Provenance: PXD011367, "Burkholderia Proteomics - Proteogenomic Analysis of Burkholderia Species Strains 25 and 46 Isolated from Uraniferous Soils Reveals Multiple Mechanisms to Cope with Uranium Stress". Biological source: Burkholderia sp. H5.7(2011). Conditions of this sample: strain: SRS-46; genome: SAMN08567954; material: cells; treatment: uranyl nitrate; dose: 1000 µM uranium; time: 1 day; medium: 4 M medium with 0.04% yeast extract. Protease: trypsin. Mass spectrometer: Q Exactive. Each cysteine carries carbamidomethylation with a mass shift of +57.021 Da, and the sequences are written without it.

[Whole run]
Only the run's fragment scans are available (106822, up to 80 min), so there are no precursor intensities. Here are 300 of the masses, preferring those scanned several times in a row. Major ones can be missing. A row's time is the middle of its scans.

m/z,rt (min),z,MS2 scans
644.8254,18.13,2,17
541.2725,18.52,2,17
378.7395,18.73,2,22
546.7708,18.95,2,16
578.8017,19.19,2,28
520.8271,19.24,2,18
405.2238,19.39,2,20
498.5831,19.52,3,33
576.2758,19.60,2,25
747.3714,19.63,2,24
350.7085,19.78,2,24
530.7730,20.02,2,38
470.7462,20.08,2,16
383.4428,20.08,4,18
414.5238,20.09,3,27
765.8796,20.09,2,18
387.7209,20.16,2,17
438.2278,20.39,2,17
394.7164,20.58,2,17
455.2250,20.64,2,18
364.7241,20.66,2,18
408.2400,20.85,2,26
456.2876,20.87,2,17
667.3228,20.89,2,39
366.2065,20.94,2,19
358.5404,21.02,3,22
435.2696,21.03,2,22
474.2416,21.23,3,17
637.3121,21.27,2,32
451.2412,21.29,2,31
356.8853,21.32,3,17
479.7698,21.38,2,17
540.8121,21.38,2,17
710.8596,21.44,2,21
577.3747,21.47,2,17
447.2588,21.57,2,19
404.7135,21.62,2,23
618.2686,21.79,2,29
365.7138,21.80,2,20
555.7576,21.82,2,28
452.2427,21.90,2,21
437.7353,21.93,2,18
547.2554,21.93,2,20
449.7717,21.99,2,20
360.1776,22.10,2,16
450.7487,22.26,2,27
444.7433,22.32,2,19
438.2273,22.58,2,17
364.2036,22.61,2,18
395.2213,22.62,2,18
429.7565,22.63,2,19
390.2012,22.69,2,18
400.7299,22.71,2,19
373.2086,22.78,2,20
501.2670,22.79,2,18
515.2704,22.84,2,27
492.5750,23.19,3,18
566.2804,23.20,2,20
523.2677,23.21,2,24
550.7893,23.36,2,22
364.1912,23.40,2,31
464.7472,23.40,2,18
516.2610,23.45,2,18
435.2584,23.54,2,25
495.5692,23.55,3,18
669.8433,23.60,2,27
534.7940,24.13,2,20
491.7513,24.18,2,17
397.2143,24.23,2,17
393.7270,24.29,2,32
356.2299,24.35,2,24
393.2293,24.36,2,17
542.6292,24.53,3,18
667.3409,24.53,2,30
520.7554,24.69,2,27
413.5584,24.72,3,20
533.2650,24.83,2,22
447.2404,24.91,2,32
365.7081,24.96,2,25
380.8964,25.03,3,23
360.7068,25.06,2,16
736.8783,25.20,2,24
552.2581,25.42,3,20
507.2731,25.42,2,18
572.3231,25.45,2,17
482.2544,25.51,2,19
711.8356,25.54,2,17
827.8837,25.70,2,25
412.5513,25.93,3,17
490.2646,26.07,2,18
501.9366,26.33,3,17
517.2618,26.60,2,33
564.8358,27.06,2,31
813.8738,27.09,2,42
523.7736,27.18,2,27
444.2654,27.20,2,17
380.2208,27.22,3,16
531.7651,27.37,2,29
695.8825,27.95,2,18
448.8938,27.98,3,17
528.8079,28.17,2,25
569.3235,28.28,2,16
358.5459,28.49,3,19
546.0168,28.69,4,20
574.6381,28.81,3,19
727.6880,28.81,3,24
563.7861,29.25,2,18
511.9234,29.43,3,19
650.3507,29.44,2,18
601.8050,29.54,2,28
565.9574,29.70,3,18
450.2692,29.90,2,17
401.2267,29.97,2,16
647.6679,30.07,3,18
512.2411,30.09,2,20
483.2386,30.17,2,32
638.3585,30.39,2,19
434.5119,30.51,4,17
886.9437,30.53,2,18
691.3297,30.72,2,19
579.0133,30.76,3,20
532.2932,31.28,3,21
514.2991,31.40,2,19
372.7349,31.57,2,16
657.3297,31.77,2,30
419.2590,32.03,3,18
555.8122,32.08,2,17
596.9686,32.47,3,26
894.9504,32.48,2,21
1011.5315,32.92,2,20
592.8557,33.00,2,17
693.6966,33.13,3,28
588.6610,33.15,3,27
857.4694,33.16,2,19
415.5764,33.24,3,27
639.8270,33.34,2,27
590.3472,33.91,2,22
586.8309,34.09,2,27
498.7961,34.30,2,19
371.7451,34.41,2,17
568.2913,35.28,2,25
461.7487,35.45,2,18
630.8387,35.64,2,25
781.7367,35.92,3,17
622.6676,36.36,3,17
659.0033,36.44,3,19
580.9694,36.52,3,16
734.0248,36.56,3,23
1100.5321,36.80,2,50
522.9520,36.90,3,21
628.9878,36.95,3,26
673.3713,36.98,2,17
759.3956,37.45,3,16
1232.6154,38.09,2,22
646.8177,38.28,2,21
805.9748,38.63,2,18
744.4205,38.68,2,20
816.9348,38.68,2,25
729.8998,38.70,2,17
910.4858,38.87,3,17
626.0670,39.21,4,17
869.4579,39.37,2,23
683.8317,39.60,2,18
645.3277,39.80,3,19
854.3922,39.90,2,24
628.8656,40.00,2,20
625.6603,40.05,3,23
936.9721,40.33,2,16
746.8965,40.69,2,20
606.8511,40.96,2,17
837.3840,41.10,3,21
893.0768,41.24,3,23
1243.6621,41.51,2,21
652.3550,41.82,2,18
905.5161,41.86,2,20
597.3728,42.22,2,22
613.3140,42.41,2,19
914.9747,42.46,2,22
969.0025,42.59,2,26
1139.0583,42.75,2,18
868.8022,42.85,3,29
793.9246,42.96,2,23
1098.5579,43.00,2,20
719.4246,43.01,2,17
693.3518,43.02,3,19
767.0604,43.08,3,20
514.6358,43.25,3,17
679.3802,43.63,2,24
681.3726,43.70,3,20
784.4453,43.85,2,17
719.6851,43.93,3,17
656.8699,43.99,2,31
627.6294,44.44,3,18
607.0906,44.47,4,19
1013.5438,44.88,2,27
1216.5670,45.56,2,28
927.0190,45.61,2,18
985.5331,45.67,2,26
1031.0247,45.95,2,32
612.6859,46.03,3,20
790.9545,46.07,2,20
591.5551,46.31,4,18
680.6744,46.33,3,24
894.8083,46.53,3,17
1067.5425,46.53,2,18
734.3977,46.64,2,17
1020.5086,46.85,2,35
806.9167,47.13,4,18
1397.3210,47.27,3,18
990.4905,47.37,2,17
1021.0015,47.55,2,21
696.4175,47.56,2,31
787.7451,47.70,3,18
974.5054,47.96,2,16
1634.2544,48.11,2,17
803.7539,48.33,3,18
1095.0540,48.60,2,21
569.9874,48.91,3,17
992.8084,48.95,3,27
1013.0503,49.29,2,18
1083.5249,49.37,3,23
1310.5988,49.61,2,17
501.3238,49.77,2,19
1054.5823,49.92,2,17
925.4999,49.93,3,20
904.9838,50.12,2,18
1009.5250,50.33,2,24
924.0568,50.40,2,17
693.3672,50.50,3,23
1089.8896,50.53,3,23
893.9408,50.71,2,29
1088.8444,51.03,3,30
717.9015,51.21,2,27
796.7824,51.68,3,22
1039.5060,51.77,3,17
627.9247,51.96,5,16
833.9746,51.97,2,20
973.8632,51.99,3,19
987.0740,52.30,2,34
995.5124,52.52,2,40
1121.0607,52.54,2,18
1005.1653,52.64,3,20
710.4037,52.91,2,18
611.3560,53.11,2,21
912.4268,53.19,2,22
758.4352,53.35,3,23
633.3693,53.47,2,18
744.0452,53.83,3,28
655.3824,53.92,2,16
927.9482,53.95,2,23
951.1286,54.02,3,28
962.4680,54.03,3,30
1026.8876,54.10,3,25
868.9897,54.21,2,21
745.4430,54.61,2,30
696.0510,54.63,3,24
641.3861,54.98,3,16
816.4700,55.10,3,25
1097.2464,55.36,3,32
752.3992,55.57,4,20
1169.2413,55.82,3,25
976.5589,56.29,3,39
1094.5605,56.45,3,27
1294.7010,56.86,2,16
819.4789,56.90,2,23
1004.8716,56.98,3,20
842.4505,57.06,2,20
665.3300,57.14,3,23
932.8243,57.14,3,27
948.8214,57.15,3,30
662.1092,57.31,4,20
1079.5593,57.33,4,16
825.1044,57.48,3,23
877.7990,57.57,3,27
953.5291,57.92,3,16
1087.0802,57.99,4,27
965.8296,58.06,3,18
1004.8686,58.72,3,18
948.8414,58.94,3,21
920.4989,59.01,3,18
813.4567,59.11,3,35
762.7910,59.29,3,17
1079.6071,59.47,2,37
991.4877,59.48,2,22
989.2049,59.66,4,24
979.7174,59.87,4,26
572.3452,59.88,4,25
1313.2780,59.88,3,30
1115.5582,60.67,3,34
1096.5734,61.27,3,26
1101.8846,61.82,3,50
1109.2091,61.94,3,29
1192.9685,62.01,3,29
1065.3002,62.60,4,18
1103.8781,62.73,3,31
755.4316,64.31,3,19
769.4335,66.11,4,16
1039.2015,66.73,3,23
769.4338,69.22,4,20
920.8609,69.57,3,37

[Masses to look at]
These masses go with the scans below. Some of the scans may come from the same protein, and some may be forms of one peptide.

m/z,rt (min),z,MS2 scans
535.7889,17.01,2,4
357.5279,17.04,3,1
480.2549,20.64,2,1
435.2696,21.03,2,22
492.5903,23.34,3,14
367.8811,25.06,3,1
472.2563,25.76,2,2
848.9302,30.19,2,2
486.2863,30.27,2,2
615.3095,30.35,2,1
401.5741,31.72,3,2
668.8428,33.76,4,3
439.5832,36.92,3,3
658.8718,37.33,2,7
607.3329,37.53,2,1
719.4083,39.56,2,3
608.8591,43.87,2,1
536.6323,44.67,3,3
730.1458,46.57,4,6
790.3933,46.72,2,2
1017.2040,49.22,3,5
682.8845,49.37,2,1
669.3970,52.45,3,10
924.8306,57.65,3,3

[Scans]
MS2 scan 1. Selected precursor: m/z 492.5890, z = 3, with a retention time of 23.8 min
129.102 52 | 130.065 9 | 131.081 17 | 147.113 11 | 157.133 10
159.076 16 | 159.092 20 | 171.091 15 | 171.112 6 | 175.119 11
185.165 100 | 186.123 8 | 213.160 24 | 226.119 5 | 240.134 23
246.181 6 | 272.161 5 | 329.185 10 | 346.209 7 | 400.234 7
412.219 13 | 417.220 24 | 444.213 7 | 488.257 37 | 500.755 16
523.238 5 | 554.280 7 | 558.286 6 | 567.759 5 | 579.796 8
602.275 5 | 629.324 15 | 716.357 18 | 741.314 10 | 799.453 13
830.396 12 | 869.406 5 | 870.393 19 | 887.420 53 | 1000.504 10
Assignments: 175.119 [y1]; 830.396 [b7]; 887.420 [b8]; 1000.504 [b9]; 629.324 [y6-NH3]; 869.406 [b8-H2O]
Potential peptides:
1. (+42.01)-MPEAVFIGIDVSR - about even
2. HLRHSGERVDNR - less likely
The evidence is split between these peptides.
Source protein: Transposase (WT26_01395, A0A1B4PLB1, Burkholderia cepacia), if the peptide is right

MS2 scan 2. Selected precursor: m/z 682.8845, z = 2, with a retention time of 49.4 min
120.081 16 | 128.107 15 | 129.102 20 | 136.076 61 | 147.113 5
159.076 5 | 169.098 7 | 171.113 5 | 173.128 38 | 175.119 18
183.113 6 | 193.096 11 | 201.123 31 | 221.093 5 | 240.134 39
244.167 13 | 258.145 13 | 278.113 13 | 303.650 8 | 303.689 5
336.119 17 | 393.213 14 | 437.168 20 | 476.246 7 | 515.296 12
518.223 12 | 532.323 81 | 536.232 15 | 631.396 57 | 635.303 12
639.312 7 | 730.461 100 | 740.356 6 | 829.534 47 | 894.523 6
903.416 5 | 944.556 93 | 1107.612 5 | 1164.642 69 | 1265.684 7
Assignments: 175.119 [y1]; 532.323 [y4]; 631.396 [y5]; 730.461 [y6]; 829.534 [y7]; 944.556 [y8]; 1107.612 [y9]; 1164.642 [y10]; 1265.684 [y11]; 201.123 [b2]; 258.145 [b3]; 536.232 [b5]; 635.303 [b6]; 515.296 [y4-NH3]; 183.113 [b2-H2O]; 240.134 [b3-H2O]; 518.223 [b5-H2O]; 173.128 [a2]; 159.076 [internal TG]; 193.096 [internal GY-CO]; 221.093 [internal GY]; 336.119 [internal GYD]; 437.168 [internal TGYD]; 120.081 [immonium F]; 136.076 [immonium Y]
Potential peptides:
1. VTGYDVVVPLFR - almost certain
Source protein: 2-oxoisovalerate dehydrogenase (WT26_18240, A0A1B4PV14, Burkholderia cepacia)

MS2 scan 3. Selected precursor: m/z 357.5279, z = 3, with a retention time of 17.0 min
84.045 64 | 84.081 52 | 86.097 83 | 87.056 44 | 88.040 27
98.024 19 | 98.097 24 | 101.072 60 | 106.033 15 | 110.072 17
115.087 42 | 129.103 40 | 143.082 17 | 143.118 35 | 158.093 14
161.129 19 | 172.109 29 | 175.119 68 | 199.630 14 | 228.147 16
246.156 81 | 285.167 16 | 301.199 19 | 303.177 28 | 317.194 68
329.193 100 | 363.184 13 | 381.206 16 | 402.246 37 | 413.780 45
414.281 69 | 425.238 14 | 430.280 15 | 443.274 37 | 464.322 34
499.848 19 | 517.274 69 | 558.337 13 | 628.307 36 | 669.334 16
Assignments: 175.119 [y1]; 303.177 [y2]; 402.246 [y3]; 517.274 [y4]; 228.147 [b2]; 329.193 [b3]; 669.334 [b6]; 158.093 [y1-NH3]; 285.167 [y2-H2O]; 628.307 [y5-NH3]; 363.184 [y6-NH3++]; 301.199 [a3]; 84.045 [immonium Q-NH3]; 88.040 [immonium D]; 101.072 [immonium Q]
Potential peptides:
1. RATPQDVQR - almost certain
Source protein: N-acetyl-gamma-glutamyl-phosphate reductase (argC, A0AA88ZA56, Burkholderia cepacia)

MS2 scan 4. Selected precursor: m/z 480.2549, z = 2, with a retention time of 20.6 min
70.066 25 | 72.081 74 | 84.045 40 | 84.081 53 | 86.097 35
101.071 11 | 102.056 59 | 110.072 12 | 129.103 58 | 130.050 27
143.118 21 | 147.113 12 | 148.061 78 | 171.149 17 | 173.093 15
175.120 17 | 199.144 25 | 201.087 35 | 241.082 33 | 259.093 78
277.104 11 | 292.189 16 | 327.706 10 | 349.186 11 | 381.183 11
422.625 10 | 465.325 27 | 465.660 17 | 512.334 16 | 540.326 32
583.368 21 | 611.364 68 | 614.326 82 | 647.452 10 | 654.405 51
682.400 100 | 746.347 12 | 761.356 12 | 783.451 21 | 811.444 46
Assignments: 175.120 [y1]; 614.326 [y6]; 761.356 [y7]; 381.183 [y7++]; 199.144 [b2]; 349.186 [y7-CH4SO++]; 171.149 [a2]; 70.066 [immonium P]; 72.081 [immonium V]
Potential peptides:
1. VVM(+15.99)PSSPAR - highly likely
Source protein: 2-oxoisovalerate dehydrogenase (WT26_18240, A0A1B4PV14, Burkholderia cepacia)

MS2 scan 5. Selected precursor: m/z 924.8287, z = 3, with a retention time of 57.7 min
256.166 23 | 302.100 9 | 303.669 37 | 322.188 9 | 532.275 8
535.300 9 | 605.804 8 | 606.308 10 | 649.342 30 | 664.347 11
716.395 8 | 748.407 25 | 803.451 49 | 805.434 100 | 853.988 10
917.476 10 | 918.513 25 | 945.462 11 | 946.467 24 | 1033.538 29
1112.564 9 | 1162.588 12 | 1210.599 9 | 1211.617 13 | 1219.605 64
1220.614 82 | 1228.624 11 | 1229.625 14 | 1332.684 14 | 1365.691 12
Assignments: 322.188 [y2]; 535.300 [y5]; 649.342 [y6]; 748.407 [y7]; 805.434 [y8]; 918.513 [y9]; 1033.538 [y10]; 1162.588 [y11]; 1219.605 [y12]; 1332.684 [y13]; 256.166 [b3]; 1228.624 [b12]; 1210.599 [b12-H2O]; 302.100 [internal GED]; 1220.614 [y12 13C]; 1229.625 [b12 13C]
Potential peptides:
1. ALAYELANDPAVVLLGEDIGVNGGVFR - highly likely
Source protein: 2-oxoisovalerate dehydrogenase (WT26_18240, A0A1B4PV14, Burkholderia cepacia)

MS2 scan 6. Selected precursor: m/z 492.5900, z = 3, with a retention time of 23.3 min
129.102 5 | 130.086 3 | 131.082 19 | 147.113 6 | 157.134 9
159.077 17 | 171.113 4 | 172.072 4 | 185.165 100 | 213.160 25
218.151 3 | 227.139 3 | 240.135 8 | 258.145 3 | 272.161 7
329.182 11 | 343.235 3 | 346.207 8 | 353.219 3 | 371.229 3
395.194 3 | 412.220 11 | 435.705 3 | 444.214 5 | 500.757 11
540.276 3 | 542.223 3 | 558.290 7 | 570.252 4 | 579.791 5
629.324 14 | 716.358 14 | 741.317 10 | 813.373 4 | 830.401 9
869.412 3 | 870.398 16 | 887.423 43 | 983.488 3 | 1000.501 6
Assignments: 570.252 [b5]; 830.401 [b7]; 887.423 [b8]; 1000.501 [b9]; 629.324 [y6-NH3]; 869.412 [b8-H2O]
Potential peptides:
1. (+42.01)-MPEAVFIGIDVSR - less likely
2. MSRQQQAQELQK selected as M+1 - less likely
The evidence is split between these peptides.
Source protein: Transposase (WT26_01395, A0A1B4PLB1, Burkholderia cepacia), if the peptide is right

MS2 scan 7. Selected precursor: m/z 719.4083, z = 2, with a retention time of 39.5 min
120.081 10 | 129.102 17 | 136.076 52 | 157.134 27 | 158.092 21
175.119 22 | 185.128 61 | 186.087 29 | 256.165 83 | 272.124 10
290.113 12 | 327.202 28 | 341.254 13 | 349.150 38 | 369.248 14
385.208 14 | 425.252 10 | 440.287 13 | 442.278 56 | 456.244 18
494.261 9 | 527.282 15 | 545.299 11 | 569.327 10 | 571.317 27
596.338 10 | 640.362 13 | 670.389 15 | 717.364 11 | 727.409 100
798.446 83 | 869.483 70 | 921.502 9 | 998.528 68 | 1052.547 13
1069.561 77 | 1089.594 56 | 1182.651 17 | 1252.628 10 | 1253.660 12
Assignments: 175.119 [y1]; 442.278 [y4]; 571.317 [y5]; 670.389 [y6]; 727.409 [y7]; 798.446 [y8]; 869.483 [y9]; 998.528 [y10]; 1069.561 [y11]; 1182.651 [y12]; 185.128 [b2]; 256.165 [b3]; 369.248 [b4]; 440.287 [b5]; 569.327 [b6]; 640.362 [b7]; 158.092 [y1-NH3]; 425.252 [y4-NH3]; 1052.547 [y11-NH3]; 157.134 [a2]; 341.254 [a4]; 272.124 [internal AEA]; 385.208 [internal ALAE]
Potential peptides:
1. ALALAEAAGVEPAVR - almost certain
Source protein: S-adenosylmethionine synthase (metK, A0AB73FU94, Burkholderia ubonensis)

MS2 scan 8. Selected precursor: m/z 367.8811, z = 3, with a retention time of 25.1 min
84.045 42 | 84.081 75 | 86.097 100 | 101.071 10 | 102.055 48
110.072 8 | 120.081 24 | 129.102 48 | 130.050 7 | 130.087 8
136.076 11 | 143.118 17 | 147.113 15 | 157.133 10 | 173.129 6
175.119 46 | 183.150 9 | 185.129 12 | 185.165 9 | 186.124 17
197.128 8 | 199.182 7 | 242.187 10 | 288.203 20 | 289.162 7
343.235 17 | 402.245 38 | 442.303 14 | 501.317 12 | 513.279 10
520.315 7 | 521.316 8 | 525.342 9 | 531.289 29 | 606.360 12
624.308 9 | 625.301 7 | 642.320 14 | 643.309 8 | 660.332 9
Assignments: 175.119 [y1]; 288.203 [y2]; 402.245 [y3]; 531.289 [y4]; 660.332 [y5]; 242.187 [b2]; 343.235 [b3]; 442.303 [b4]; 513.279 [y4-H2O]; 642.320 [y5-H2O]; 643.309 [y5-NH3]; 84.045 [immonium E-H2O]; 84.081 [immonium K-NH3]; 86.097 [immonium L/I]; 102.055 [immonium E]
Potential peptides:
1. KLTVEENIR - almost certain
Source protein: ABC transporter ATP-binding protein (lptB, A0A105LSD0, Burkholderia ubonensis)

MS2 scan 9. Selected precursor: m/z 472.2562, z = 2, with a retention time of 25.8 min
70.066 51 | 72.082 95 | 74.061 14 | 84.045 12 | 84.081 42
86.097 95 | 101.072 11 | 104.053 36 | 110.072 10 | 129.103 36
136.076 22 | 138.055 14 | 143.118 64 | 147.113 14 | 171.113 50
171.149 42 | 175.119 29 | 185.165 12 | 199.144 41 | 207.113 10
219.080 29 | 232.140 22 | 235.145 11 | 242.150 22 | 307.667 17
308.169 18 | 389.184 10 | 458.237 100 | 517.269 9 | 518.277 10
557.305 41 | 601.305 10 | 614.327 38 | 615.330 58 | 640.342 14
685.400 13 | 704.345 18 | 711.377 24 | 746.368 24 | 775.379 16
Relative to scan 4, this peptide measures about 16.00 Da lighter. The peaks in common include scan 4's b2, y1 and y6.
Assignments: 175.119 [y1]; 517.269 [y5]; 614.327 [y6]; 307.667 [y6++]; 199.144 [b2]; 601.305 [b6]; 207.113 [y4-NH3++]; 171.149 [a2]; 70.066 [immonium P]; 72.082 [immonium V]; 104.053 [immonium M]
Potential peptides:
1. VVMPSSPAR - almost certain
Source protein: 2-oxoisovalerate dehydrogenase (WT26_18240, A0A1B4PV14, Burkholderia cepacia)

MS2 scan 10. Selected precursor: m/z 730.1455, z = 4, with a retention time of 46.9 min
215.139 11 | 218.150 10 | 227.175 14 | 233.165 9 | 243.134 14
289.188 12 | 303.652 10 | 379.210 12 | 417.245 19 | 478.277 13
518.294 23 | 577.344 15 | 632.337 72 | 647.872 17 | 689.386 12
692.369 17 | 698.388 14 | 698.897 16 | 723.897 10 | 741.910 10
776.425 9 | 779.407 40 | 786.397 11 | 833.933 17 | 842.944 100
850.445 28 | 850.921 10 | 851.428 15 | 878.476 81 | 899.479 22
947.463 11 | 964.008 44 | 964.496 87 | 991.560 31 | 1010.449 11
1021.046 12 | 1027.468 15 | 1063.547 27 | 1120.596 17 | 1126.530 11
Assignments: no assignments
Potential peptides: no reliable match

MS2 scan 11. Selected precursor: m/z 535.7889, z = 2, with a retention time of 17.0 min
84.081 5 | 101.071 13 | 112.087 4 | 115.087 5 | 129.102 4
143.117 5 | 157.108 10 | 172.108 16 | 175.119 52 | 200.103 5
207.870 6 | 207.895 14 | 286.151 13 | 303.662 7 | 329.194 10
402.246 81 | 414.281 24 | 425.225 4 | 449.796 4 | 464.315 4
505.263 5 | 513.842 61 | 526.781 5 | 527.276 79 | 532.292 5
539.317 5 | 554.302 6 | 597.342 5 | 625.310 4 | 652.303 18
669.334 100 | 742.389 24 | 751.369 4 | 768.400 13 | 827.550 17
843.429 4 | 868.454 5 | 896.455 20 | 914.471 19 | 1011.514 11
The same neutral mass as scan 3, in a different charge state and at about the same time. Shared peaks include that scan's b3, b6, y1 and y3.
Assignments: 175.119 [y1]; 402.246 [y3]; 742.389 [y6]; 843.429 [y7]; 914.471 [y8]; 329.194 [b3]; 554.302 [b5]; 669.334 [b6]; 768.400 [b7]; 896.455 [b8]; 157.108 [y1-H2O]; 286.151 [y2-NH3]; 652.303 [b6-NH3]; 751.369 [b7-NH3]; 526.781 [precursor-H2O++]; 527.276 [precursor-NH3++]; 101.071 [immonium Q]; 112.087 [immonium R-NH3]
Potential peptides:
1. RATPQDVQR - almost certain
Source protein: N-acetyl-gamma-glutamyl-phosphate reductase (argC, A0AA88ZA56, Burkholderia cepacia)

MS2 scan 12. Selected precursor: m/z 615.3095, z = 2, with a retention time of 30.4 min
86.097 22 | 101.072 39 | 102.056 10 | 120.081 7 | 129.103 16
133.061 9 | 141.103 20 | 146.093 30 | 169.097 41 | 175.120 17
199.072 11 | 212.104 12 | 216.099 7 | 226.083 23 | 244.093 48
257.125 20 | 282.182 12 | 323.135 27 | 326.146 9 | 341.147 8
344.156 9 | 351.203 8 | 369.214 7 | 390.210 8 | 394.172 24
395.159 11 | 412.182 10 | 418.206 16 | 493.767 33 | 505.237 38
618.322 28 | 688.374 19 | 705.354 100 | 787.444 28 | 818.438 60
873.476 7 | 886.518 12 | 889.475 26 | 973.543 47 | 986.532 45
Assignments: 175.120 [y1]; 418.206 [y4]; 505.237 [y5]; 618.322 [y6]; 705.354 [y7]; 818.438 [y8]; 889.475 [y9]; 986.532 [y10]; 493.767 [y10++]; 244.093 [b2]; 341.147 [b3]; 412.182 [b4]; 344.156 [y3-NH3]; 226.083 [b2-H2O]; 323.135 [b3-H2O]; 394.172 [b4-H2O]; 395.159 [b4-NH3]; 102.056 [a1]; 216.099 [a2]; 141.103 [internal PA-CO]; 169.097 [internal PA]; 212.104 [internal NP]; 282.182 [internal PAL]; 369.214 [internal PALS]; 86.097 [immonium L/I]
Potential peptides:
1. ENPALSLSGGER - almost certain
Source protein: ABC transporter ATP-binding protein (lptB, A0A105LSD0, Burkholderia ubonensis)

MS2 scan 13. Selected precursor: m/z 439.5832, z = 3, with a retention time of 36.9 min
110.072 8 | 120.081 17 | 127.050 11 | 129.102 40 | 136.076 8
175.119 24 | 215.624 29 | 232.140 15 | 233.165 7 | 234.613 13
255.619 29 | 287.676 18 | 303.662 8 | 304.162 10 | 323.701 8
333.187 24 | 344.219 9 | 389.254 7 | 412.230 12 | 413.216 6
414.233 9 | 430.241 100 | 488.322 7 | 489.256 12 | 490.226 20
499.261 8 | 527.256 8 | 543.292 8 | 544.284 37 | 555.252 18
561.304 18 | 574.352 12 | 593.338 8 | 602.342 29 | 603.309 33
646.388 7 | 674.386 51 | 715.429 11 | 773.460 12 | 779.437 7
Assignments: 175.119 [y1]; 232.140 [y2]; 333.187 [y3]; 430.241 [y4]; 215.624 [y4++]; 544.284 [y5]; 414.233 [b4]; 561.304 [b5]; 674.386 [b6]; 773.460 [b7]; 412.230 [y4-H2O]; 413.216 [y4-NH3]; 527.256 [y5-NH3]; 543.292 [b5-H2O]; 646.388 [a6]; 389.254 [internal IKF]; 488.322 [internal KFLV]; 120.081 [immonium F]
Potential peptides:
1. GDIKFLVNPTGR - almost certain
Source protein: S-adenosylmethionine synthase (metK, A0AB73FU94, Burkholderia ubonensis)

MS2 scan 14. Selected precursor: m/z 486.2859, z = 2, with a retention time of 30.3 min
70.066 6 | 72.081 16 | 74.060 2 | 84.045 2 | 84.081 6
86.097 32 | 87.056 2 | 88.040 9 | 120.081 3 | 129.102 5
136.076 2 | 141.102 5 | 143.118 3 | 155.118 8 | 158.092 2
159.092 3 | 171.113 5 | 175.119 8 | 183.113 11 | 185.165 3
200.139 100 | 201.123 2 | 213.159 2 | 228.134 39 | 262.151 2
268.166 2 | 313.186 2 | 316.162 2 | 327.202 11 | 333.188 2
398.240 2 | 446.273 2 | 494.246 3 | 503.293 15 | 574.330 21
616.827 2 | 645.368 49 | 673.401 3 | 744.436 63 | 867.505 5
Assignments: 175.119 [y1]; 262.151 [y2]; 333.188 [y3]; 446.273 [y4]; 503.293 [y5]; 574.330 [y6]; 645.368 [y7]; 744.436 [y8]; 228.134 [b2]; 327.202 [b3]; 398.240 [b4]; 158.092 [y1-NH3]; 316.162 [y3-NH3]; 87.056 [a1]; 200.139 [a2]; 143.118 [internal VA-CO]; 171.113 [internal VA]; 185.165 [internal IV-CO]; 213.159 [internal IV]; 313.186 [internal AAGL]; 72.081 [immonium V]; 86.097 [immonium L/I]
Potential peptides:
1. NIVAAGLASR - almost certain
Source protein: S-adenosylmethionine synthase (metK, A0AB73FU94, Burkholderia ubonensis)

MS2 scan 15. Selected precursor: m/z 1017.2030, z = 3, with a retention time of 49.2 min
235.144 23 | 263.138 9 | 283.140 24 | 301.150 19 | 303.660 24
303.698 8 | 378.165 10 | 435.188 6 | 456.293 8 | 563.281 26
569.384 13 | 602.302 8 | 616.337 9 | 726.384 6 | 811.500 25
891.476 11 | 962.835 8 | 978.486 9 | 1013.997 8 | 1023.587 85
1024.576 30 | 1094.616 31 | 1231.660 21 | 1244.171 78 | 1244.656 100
Assignments: 456.293 [y4]; 569.384 [y5]; 811.500 [y7]; 1023.587 [y9]; 1094.616 [y10]; 1231.660 [y11]; 616.337 [y11++]; 1244.171 [y23++]; 891.476 [y25+++]; 263.138 [b2]; 378.165 [b3]; 435.188 [b4]; 563.281 [b5]; 978.486 [b18++]; 1013.997 [b19++]; 235.144 [a2]; 301.150 [internal DGK]
Potential peptides:
1. YVDGKPDSIDTVVLSTQHAPDIELPALR - highly likely
Source protein: S-adenosylmethionine synthase (metK, A0AB73FU94, Burkholderia ubonensis)

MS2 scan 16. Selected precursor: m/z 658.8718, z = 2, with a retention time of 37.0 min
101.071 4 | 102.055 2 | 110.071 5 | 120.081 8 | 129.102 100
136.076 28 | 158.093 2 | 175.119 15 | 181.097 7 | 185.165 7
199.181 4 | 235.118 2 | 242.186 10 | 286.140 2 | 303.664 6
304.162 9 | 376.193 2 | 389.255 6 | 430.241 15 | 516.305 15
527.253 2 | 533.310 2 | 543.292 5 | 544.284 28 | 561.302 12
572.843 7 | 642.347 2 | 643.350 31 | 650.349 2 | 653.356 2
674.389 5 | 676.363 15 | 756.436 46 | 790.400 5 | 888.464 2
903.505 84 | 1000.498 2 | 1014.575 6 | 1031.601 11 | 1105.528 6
Same neutral mass as scan 13, at another charge and at about the same time. Recurring here: scan 13's b5, b6, y1, y4 and y5.
Assignments: 175.119 [y1]; 430.241 [y4]; 544.284 [y5]; 643.350 [y6]; 756.436 [y7]; 903.505 [y8]; 1031.601 [y9]; 516.305 [y9++]; 572.843 [y10++]; 286.140 [b3]; 561.302 [b5]; 674.389 [b6]; 158.093 [y1-NH3]; 527.253 [y5-NH3]; 1014.575 [y9-NH3]; 533.310 [a5]; 650.349 [precursor-NH3++]; 242.186 [internal IK]; 389.255 [internal IKF]; 120.081 [immonium F]
Potential peptides:
1. GDIKFLVNPTGR - almost certain
Source protein: S-adenosylmethionine synthase (metK, A0AB73FU94, Burkholderia ubonensis)

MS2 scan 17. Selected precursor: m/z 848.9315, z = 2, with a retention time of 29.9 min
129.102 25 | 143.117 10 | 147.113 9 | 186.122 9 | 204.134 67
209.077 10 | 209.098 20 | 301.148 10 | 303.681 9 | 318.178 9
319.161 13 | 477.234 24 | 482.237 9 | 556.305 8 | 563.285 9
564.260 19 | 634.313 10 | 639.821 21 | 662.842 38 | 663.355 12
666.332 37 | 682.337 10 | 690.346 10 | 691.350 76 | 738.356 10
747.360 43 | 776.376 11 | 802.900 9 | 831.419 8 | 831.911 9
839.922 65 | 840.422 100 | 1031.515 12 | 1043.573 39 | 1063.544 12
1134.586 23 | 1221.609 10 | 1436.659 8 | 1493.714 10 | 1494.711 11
Assignments: no assignments
Potential peptides: none found

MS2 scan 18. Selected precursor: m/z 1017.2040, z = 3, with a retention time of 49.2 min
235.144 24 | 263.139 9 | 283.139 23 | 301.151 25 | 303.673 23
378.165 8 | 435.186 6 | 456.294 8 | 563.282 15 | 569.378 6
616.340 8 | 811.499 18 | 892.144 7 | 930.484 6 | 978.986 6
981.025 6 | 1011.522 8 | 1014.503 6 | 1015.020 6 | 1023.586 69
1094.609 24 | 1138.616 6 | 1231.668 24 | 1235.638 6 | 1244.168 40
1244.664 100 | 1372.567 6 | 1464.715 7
The same precursor as scan 15 and at about the same time. Recurring here: that scan's y4, y5, y7, y9, y10, y11, y11++ and y23++.
Assignments: 456.294 [y4]; 569.378 [y5]; 811.499 [y7]; 1023.586 [y9]; 1094.609 [y10]; 1231.668 [y11]; 616.340 [y11++]; 1244.168 [y23++]; 263.139 [b2]; 378.165 [b3]; 435.186 [b4]; 563.282 [b5]; 1235.638 [y23-NH3++]; 235.144 [a2]; 1011.522 [precursor-NH3+++]; 301.151 [internal DGK]; 1244.664 [y23++ 13C]
Potential peptides:
1. YVDGKPDSIDTVVLSTQHAPDIELPALR - highly likely
Source protein: S-adenosylmethionine synthase (metK, A0AB73FU94, Burkholderia ubonensis)

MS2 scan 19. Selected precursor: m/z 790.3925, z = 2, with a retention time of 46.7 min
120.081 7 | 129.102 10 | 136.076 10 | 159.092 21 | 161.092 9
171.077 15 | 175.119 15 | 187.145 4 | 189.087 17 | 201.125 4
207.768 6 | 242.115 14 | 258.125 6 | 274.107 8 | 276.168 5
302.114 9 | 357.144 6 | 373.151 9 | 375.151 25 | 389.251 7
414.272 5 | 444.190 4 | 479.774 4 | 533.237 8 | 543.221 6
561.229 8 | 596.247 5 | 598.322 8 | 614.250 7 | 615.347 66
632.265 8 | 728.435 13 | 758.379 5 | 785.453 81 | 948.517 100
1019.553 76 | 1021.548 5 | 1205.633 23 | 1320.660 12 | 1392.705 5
Assignments: 175.119 [y1]; 276.168 [y2]; 389.251 [y3]; 615.347 [y5]; 728.435 [y6]; 785.453 [y7]; 948.517 [y8]; 1019.553 [y9]; 1205.633 [y10]; 1320.660 [y11]; 189.087 [b2]; 375.151 [b4]; 561.229 [b5]; 632.265 [b6]; 598.322 [y5-NH3]; 171.077 [b2-H2O]; 242.115 [b3-H2O]; 357.144 [b4-H2O]; 543.221 [b5-H2O]; 161.092 [a2]; 533.237 [a5]; 258.125 [internal WA]; 302.114 [internal DW]; 373.151 [internal ADW]; 444.190 [internal ADWA]; 136.076 [immonium Y]; 159.092 [immonium W]
Potential peptides:
1. TSADWAYGLPELTR - almost certain
Source protein: a variant or close relative of N-acetyl-gamma-glutamyl-phosphate reductase (argC, A0AA88ZA56, Burkholderia cepacia)

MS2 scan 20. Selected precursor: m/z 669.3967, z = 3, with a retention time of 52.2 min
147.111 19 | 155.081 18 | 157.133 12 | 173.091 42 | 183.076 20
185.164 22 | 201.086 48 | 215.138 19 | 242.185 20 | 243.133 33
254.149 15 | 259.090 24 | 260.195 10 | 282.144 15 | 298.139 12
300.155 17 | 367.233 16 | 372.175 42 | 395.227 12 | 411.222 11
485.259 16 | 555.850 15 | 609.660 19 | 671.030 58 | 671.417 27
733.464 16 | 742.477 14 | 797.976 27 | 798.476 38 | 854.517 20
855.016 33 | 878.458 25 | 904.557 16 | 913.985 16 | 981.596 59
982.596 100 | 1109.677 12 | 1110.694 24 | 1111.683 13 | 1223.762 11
Assignments: 147.111 [y1]; 260.195 [y2]; 981.596 [y9]; 1109.677 [y10]; 201.086 [b2]; 300.155 [b3]; 242.185 [y2-H2O]; 183.076 [b2-H2O]; 282.144 [b3-H2O]; 395.227 [b4-H2O]; 173.091 [a2]; 298.139 [internal PAE]; 372.175 [internal IEE]; 411.222 [internal LPAE]; 485.259 [internal IEEI]
Potential peptides:
1. EAVIEEIIKPTLPAELIK - highly likely
Source protein: S-adenosylmethionine synthase (metK, A0AB73FU94, Burkholderia ubonensis)

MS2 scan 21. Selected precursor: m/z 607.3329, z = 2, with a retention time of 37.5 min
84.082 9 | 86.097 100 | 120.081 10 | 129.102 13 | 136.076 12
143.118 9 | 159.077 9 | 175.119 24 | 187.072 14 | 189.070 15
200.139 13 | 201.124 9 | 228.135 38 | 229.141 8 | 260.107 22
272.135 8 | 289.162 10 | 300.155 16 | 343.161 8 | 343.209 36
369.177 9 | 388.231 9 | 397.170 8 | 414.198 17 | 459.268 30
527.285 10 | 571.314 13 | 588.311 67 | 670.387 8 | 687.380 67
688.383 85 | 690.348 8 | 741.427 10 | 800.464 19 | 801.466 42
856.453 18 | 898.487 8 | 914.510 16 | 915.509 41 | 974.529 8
Assignments: 175.119 [y1]; 289.162 [y2]; 388.231 [y3]; 459.268 [y4]; 588.311 [y5]; 687.380 [y6]; 800.464 [y7]; 914.510 [y8]; 187.072 [b2]; 300.155 [b3]; 414.198 [b4]; 527.285 [b5]; 272.135 [y2-NH3]; 397.170 [b4-NH3]; 159.077 [a2]; 200.139 [internal LN-CO]; 228.135 [internal LN]; 343.161 [internal DLN]; 86.097 [immonium L/I]; 229.141 [internal LN 13C]
Potential peptides:
1. ADLNLVEAVNR - almost certain
Source protein: 2-oxoisovalerate dehydrogenase (WT26_18240, A0A1B4PV14, Burkholderia cepacia)

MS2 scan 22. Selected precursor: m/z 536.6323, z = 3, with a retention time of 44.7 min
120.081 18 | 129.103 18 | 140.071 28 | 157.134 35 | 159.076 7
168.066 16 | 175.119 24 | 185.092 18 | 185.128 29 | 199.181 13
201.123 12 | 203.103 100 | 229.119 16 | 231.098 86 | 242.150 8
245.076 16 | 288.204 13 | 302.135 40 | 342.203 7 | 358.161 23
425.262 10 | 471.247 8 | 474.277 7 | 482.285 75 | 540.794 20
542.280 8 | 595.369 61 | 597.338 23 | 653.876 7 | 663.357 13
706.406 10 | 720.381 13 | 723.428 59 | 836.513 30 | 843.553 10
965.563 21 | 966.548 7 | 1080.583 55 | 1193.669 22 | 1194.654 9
Assignments: 175.119 [y1]; 288.204 [y2]; 425.262 [y3]; 482.285 [y4]; 595.369 [y5]; 723.428 [y6]; 836.513 [y7]; 965.563 [y8]; 1080.583 [y9]; 540.794 [y9++]; 1193.669 [y10]; 597.338 [y10++]; 653.876 [y11++]; 231.098 [b2]; 302.135 [b3]; 706.406 [y6-NH3]; 474.277 [y8-H2O++]; 203.103 [a2]; 157.134 [internal AL-CO]; 185.128 [internal AL]; 201.123 [internal LD-CO]; 229.119 [internal LD]; 242.150 [internal LQ]; 245.076 [internal DE]; 342.203 [internal LLD]; 358.161 [internal LDE]; 471.247 [internal LLDE]
Potential peptides:
1. TEALLDELQIGHLR - almost certain
Source protein: ABC transporter ATP-binding protein (lptB, A0A105LSD0, Burkholderia ubonensis)

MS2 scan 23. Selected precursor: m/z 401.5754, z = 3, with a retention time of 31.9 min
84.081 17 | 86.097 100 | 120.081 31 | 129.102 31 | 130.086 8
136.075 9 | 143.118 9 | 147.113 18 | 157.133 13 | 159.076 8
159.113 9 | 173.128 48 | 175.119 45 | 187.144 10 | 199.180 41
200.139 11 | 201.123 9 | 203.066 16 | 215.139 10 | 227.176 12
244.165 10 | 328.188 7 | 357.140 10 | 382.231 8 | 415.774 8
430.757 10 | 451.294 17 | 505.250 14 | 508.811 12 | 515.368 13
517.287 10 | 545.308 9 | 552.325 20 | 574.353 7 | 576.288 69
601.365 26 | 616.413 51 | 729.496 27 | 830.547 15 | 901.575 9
Assignments: 175.119 [y1]; 515.368 [y4]; 616.413 [y5]; 729.496 [y6]; 830.547 [y7]; 415.774 [y7++]; 901.575 [y8]; 451.294 [y8++]; 508.811 [y9++]; 552.325 [y10++]; 159.113 [a2]; 187.144 [internal TI-CO]; 203.066 [internal SD]; 215.139 [internal TI]; 84.081 [immonium K-NH3]; 86.097 [immonium L/I]
Potential peptides:
1. VSDATITKLVR - almost certain
Source protein: S-adenosylmethionine synthase (metK, A0AB73FU94, Burkholderia ubonensis)

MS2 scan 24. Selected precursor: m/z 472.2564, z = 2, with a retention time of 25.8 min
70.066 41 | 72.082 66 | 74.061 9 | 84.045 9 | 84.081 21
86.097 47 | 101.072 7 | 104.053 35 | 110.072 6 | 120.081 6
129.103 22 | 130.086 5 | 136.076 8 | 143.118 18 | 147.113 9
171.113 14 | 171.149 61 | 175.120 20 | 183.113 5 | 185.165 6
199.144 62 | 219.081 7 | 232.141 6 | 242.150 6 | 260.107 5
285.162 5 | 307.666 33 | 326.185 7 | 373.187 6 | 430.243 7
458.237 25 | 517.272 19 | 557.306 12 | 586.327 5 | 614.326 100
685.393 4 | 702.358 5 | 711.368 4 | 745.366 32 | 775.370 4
Same precursor as scan 9 and at about the same time. Recurring here: that scan's b2, y1, y5, y6 and y6++.
Assignments: 175.120 [y1]; 430.243 [y4]; 517.272 [y5]; 614.326 [y6]; 307.666 [y6++]; 745.366 [y7]; 373.187 [y7++]; 199.144 [b2]; 326.185 [y3-NH3]; 171.149 [a2]; 70.066 [immonium P]; 72.082 [immonium V]; 104.053 [immonium M]
Potential peptides:
1. VVMPSSPAR - almost certain
Source protein: 2-oxoisovalerate dehydrogenase (WT26_18240, A0A1B4PV14, Burkholderia cepacia)

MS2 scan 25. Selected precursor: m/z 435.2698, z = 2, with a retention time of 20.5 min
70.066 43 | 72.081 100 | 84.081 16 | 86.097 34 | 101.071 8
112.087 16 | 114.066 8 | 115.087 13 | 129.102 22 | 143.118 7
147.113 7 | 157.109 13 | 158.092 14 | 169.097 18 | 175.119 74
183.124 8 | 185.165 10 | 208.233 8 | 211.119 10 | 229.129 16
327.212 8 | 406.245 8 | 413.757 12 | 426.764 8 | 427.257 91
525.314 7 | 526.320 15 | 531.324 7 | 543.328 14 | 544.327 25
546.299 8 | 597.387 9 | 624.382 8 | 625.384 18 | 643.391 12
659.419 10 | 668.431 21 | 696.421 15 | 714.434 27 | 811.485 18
Assignments: 175.119 [y1]; 543.328 [y5]; 327.212 [b3]; 624.382 [b6]; 157.109 [y1-H2O]; 158.092 [y1-NH3]; 229.129 [y2-NH3]; 525.314 [y5-H2O]; 211.119 [b2-NH3]; 426.764 [precursor-NH3++]; 169.097 [internal PA]; 70.066 [immonium P]; 72.081 [immonium V]; 86.097 [immonium L/I]; 112.087 [immonium R-NH3]
Potential peptides:
1. RAVSIPAR - highly likely
Source protein: Uncharacterized protein (E3D37_16345, A0AAX2RN09, Burkholderia cepacia)

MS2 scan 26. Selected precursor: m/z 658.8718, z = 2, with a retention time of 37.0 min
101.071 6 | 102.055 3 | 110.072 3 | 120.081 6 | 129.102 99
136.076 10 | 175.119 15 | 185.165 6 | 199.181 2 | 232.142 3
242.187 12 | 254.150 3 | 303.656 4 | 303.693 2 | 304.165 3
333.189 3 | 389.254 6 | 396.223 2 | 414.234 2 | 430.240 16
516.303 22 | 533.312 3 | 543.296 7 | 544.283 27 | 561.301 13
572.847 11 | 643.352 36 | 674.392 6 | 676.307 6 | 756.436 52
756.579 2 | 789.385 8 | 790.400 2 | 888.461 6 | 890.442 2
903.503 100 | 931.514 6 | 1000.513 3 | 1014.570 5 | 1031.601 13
Same precursor as scan 16 and at about the same time. Recurring here: that scan's y4, y5, y6, y7, y8, y9, y9++ and y10++.
Assignments: 175.119 [y1]; 232.142 [y2]; 333.189 [y3]; 430.240 [y4]; 544.283 [y5]; 643.352 [y6]; 756.436 [y7]; 903.503 [y8]; 1031.601 [y9]; 516.303 [y9++]; 572.847 [y10++]; 414.234 [b4]; 561.301 [b5]; 674.392 [b6]; 1014.570 [y9-NH3]; 396.223 [b4-H2O]; 242.187 [internal IK]; 389.254 [internal IKF]; 120.081 [immonium F]
Potential peptides:
1. GDIKFLVNPTGR - almost certain
Source protein: S-adenosylmethionine synthase (metK, A0AB73FU94, Burkholderia ubonensis)

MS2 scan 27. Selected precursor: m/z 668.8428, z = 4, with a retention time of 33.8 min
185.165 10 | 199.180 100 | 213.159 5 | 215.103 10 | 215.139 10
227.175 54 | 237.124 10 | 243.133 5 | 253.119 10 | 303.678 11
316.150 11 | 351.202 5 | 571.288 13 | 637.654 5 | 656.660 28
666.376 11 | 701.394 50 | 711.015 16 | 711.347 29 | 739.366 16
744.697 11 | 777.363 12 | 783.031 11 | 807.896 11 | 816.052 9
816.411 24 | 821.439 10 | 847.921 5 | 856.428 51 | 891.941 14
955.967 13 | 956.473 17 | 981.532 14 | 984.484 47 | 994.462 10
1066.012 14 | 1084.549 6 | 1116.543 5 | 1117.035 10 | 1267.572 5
Assignments: 701.394 [y6]; 351.202 [y6++]; 816.411 [y7]; 739.366 [y15++]; 807.896 [y16++]; 856.428 [y17++]; 571.288 [y17+++]; 891.941 [y18++]; 955.967 [y20++]; 637.654 [y20+++]; 984.484 [y21++]; 656.660 [y21+++]; 1066.012 [y22++]; 711.015 [y22+++]; 1116.543 [y23++]; 744.697 [y23+++]; 783.031 [y24+++]; 816.052 [y25+++]; 227.175 [b2]; 847.921 [y17-NH3++]; 199.180 [a2]; 185.165 [internal IV-CO]; 213.159 [internal IV]; 215.103 [internal VD]; 316.150 [internal VDT]; 711.347 [y22+++ 13C]; 956.473 [y20++ 13C]; 1117.035 [y23++ 13C]
Potential peptides:
1. IIVDTYGGAAPHGGGAFSGKDPSKVDR - highly likely
Source protein: S-adenosylmethionine synthase (metK, A0AB73FU94, Burkholderia ubonensis)

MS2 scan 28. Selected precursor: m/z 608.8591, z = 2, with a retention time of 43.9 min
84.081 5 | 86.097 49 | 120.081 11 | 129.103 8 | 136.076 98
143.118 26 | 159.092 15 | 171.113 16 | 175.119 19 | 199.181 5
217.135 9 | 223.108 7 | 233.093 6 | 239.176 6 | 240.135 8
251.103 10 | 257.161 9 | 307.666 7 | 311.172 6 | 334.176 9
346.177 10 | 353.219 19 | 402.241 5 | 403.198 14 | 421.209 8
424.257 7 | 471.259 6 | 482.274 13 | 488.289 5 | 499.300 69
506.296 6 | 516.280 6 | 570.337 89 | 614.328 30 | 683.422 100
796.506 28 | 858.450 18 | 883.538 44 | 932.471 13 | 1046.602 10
Assignments: 175.119 [y1]; 499.300 [y4]; 570.337 [y5]; 683.422 [y6]; 796.506 [y7]; 883.538 [y8]; 1046.602 [y9]; 171.113 [b2]; 334.176 [b3]; 421.209 [b4]; 482.274 [y4-NH3]; 403.198 [b4-H2O]; 516.280 [b5-H2O]; 143.118 [a2]; 223.108 [internal YS-CO]; 233.093 [internal YS-H2O]; 251.103 [internal YS]; 86.097 [immonium L/I]; 136.076 [immonium Y]
Potential peptides:
1. GLYSLLAPVQR - almost certain
Source protein: 2-oxoisovalerate dehydrogenase (WT26_18240, A0A1B4PV14, Burkholderia cepacia)

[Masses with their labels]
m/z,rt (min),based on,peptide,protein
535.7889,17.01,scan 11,RATPQDVQR,argC
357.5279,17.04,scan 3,RATPQDVQR,argC
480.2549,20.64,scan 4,VVM(+15.99)PSSPAR,2-oxoisovalerate dehydrogenase (A0A1B4PV14)
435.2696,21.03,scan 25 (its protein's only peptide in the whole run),RAVSIPAR,Uncharacterized protein (A0AAX2RN09) (rests on one peptide)
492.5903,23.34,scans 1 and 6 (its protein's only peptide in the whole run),(+42.01)-MPEAVFIGIDVSR (only a guess),"Transposase (A0A1B4PLB1), if the peptide is right (rests on one peptide)"
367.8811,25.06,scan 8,KLTVEENIR,lptB
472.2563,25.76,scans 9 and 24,VVMPSSPAR,2-oxoisovalerate dehydrogenase (A0A1B4PV14)
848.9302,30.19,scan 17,not assigned,-
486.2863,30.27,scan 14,NIVAAGLASR,metK
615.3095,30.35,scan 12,ENPALSLSGGER,lptB
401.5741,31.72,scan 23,VSDATITKLVR,metK
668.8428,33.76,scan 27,IIVDTYGGAAPHGGGAFSGKDPSKVDR,metK
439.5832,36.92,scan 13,GDIKFLVNPTGR,metK
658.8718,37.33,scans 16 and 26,GDIKFLVNPTGR,metK
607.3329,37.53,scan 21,ADLNLVEAVNR,2-oxoisovalerate dehydrogenase (A0A1B4PV14)
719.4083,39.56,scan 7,ALALAEAAGVEPAVR,metK
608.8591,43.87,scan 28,GLYSLLAPVQR,2-oxoisovalerate dehydrogenase (A0A1B4PV14)
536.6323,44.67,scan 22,TEALLDELQIGHLR,lptB
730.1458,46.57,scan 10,not assigned,-
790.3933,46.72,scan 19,TSADWAYGLPELTR,a variant or close relative of argC
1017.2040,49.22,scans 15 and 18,YVDGKPDSIDTVVLSTQHAPDIELPALR,metK
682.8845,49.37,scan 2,VTGYDVVVPLFR,2-oxoisovalerate dehydrogenase (A0A1B4PV14)
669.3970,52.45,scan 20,EAVIEEIIKPTLPAELIK,metK
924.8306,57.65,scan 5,ALAYELANDPAVVLLGEDIGVNGGVFR,2-oxoisovalerate dehydrogenase (A0A1B4PV14)

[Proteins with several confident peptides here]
- Scans 2, 4, 5, 9, 21, 24 and 28: 5 peptides of 2-oxoisovalerate dehydrogenase (WT26_18240, A0A1B4PV14, Burkholderia cepacia). These scans cover residues 2-39, 145-153 and 281-303 of its 326 residues.
- Scans 3, 11 and 19: 2 peptides of N-acetyl-gamma-glutamyl-phosphate reductase (argC, A0AA88ZA56, Burkholderia cepacia) or of its close relatives.
- Scans 7, 13, 14, 15, 16, 18, 20, 23, 26 and 27: 7 peptides of S-adenosylmethionine synthase (metK, A0AB73FU94, Burkholderia ubonensis). These scans cover residues 176-233, 250-276, 288-297, 324-334 and 379-393 of its 395 residues.
- Scans 8, 12 and 22: 3 peptides of ABC transporter ATP-binding protein (lptB, A0A105LSD0, Burkholderia ubonensis). These scans cover residues 104-112 and 135-160 of its 258 residues.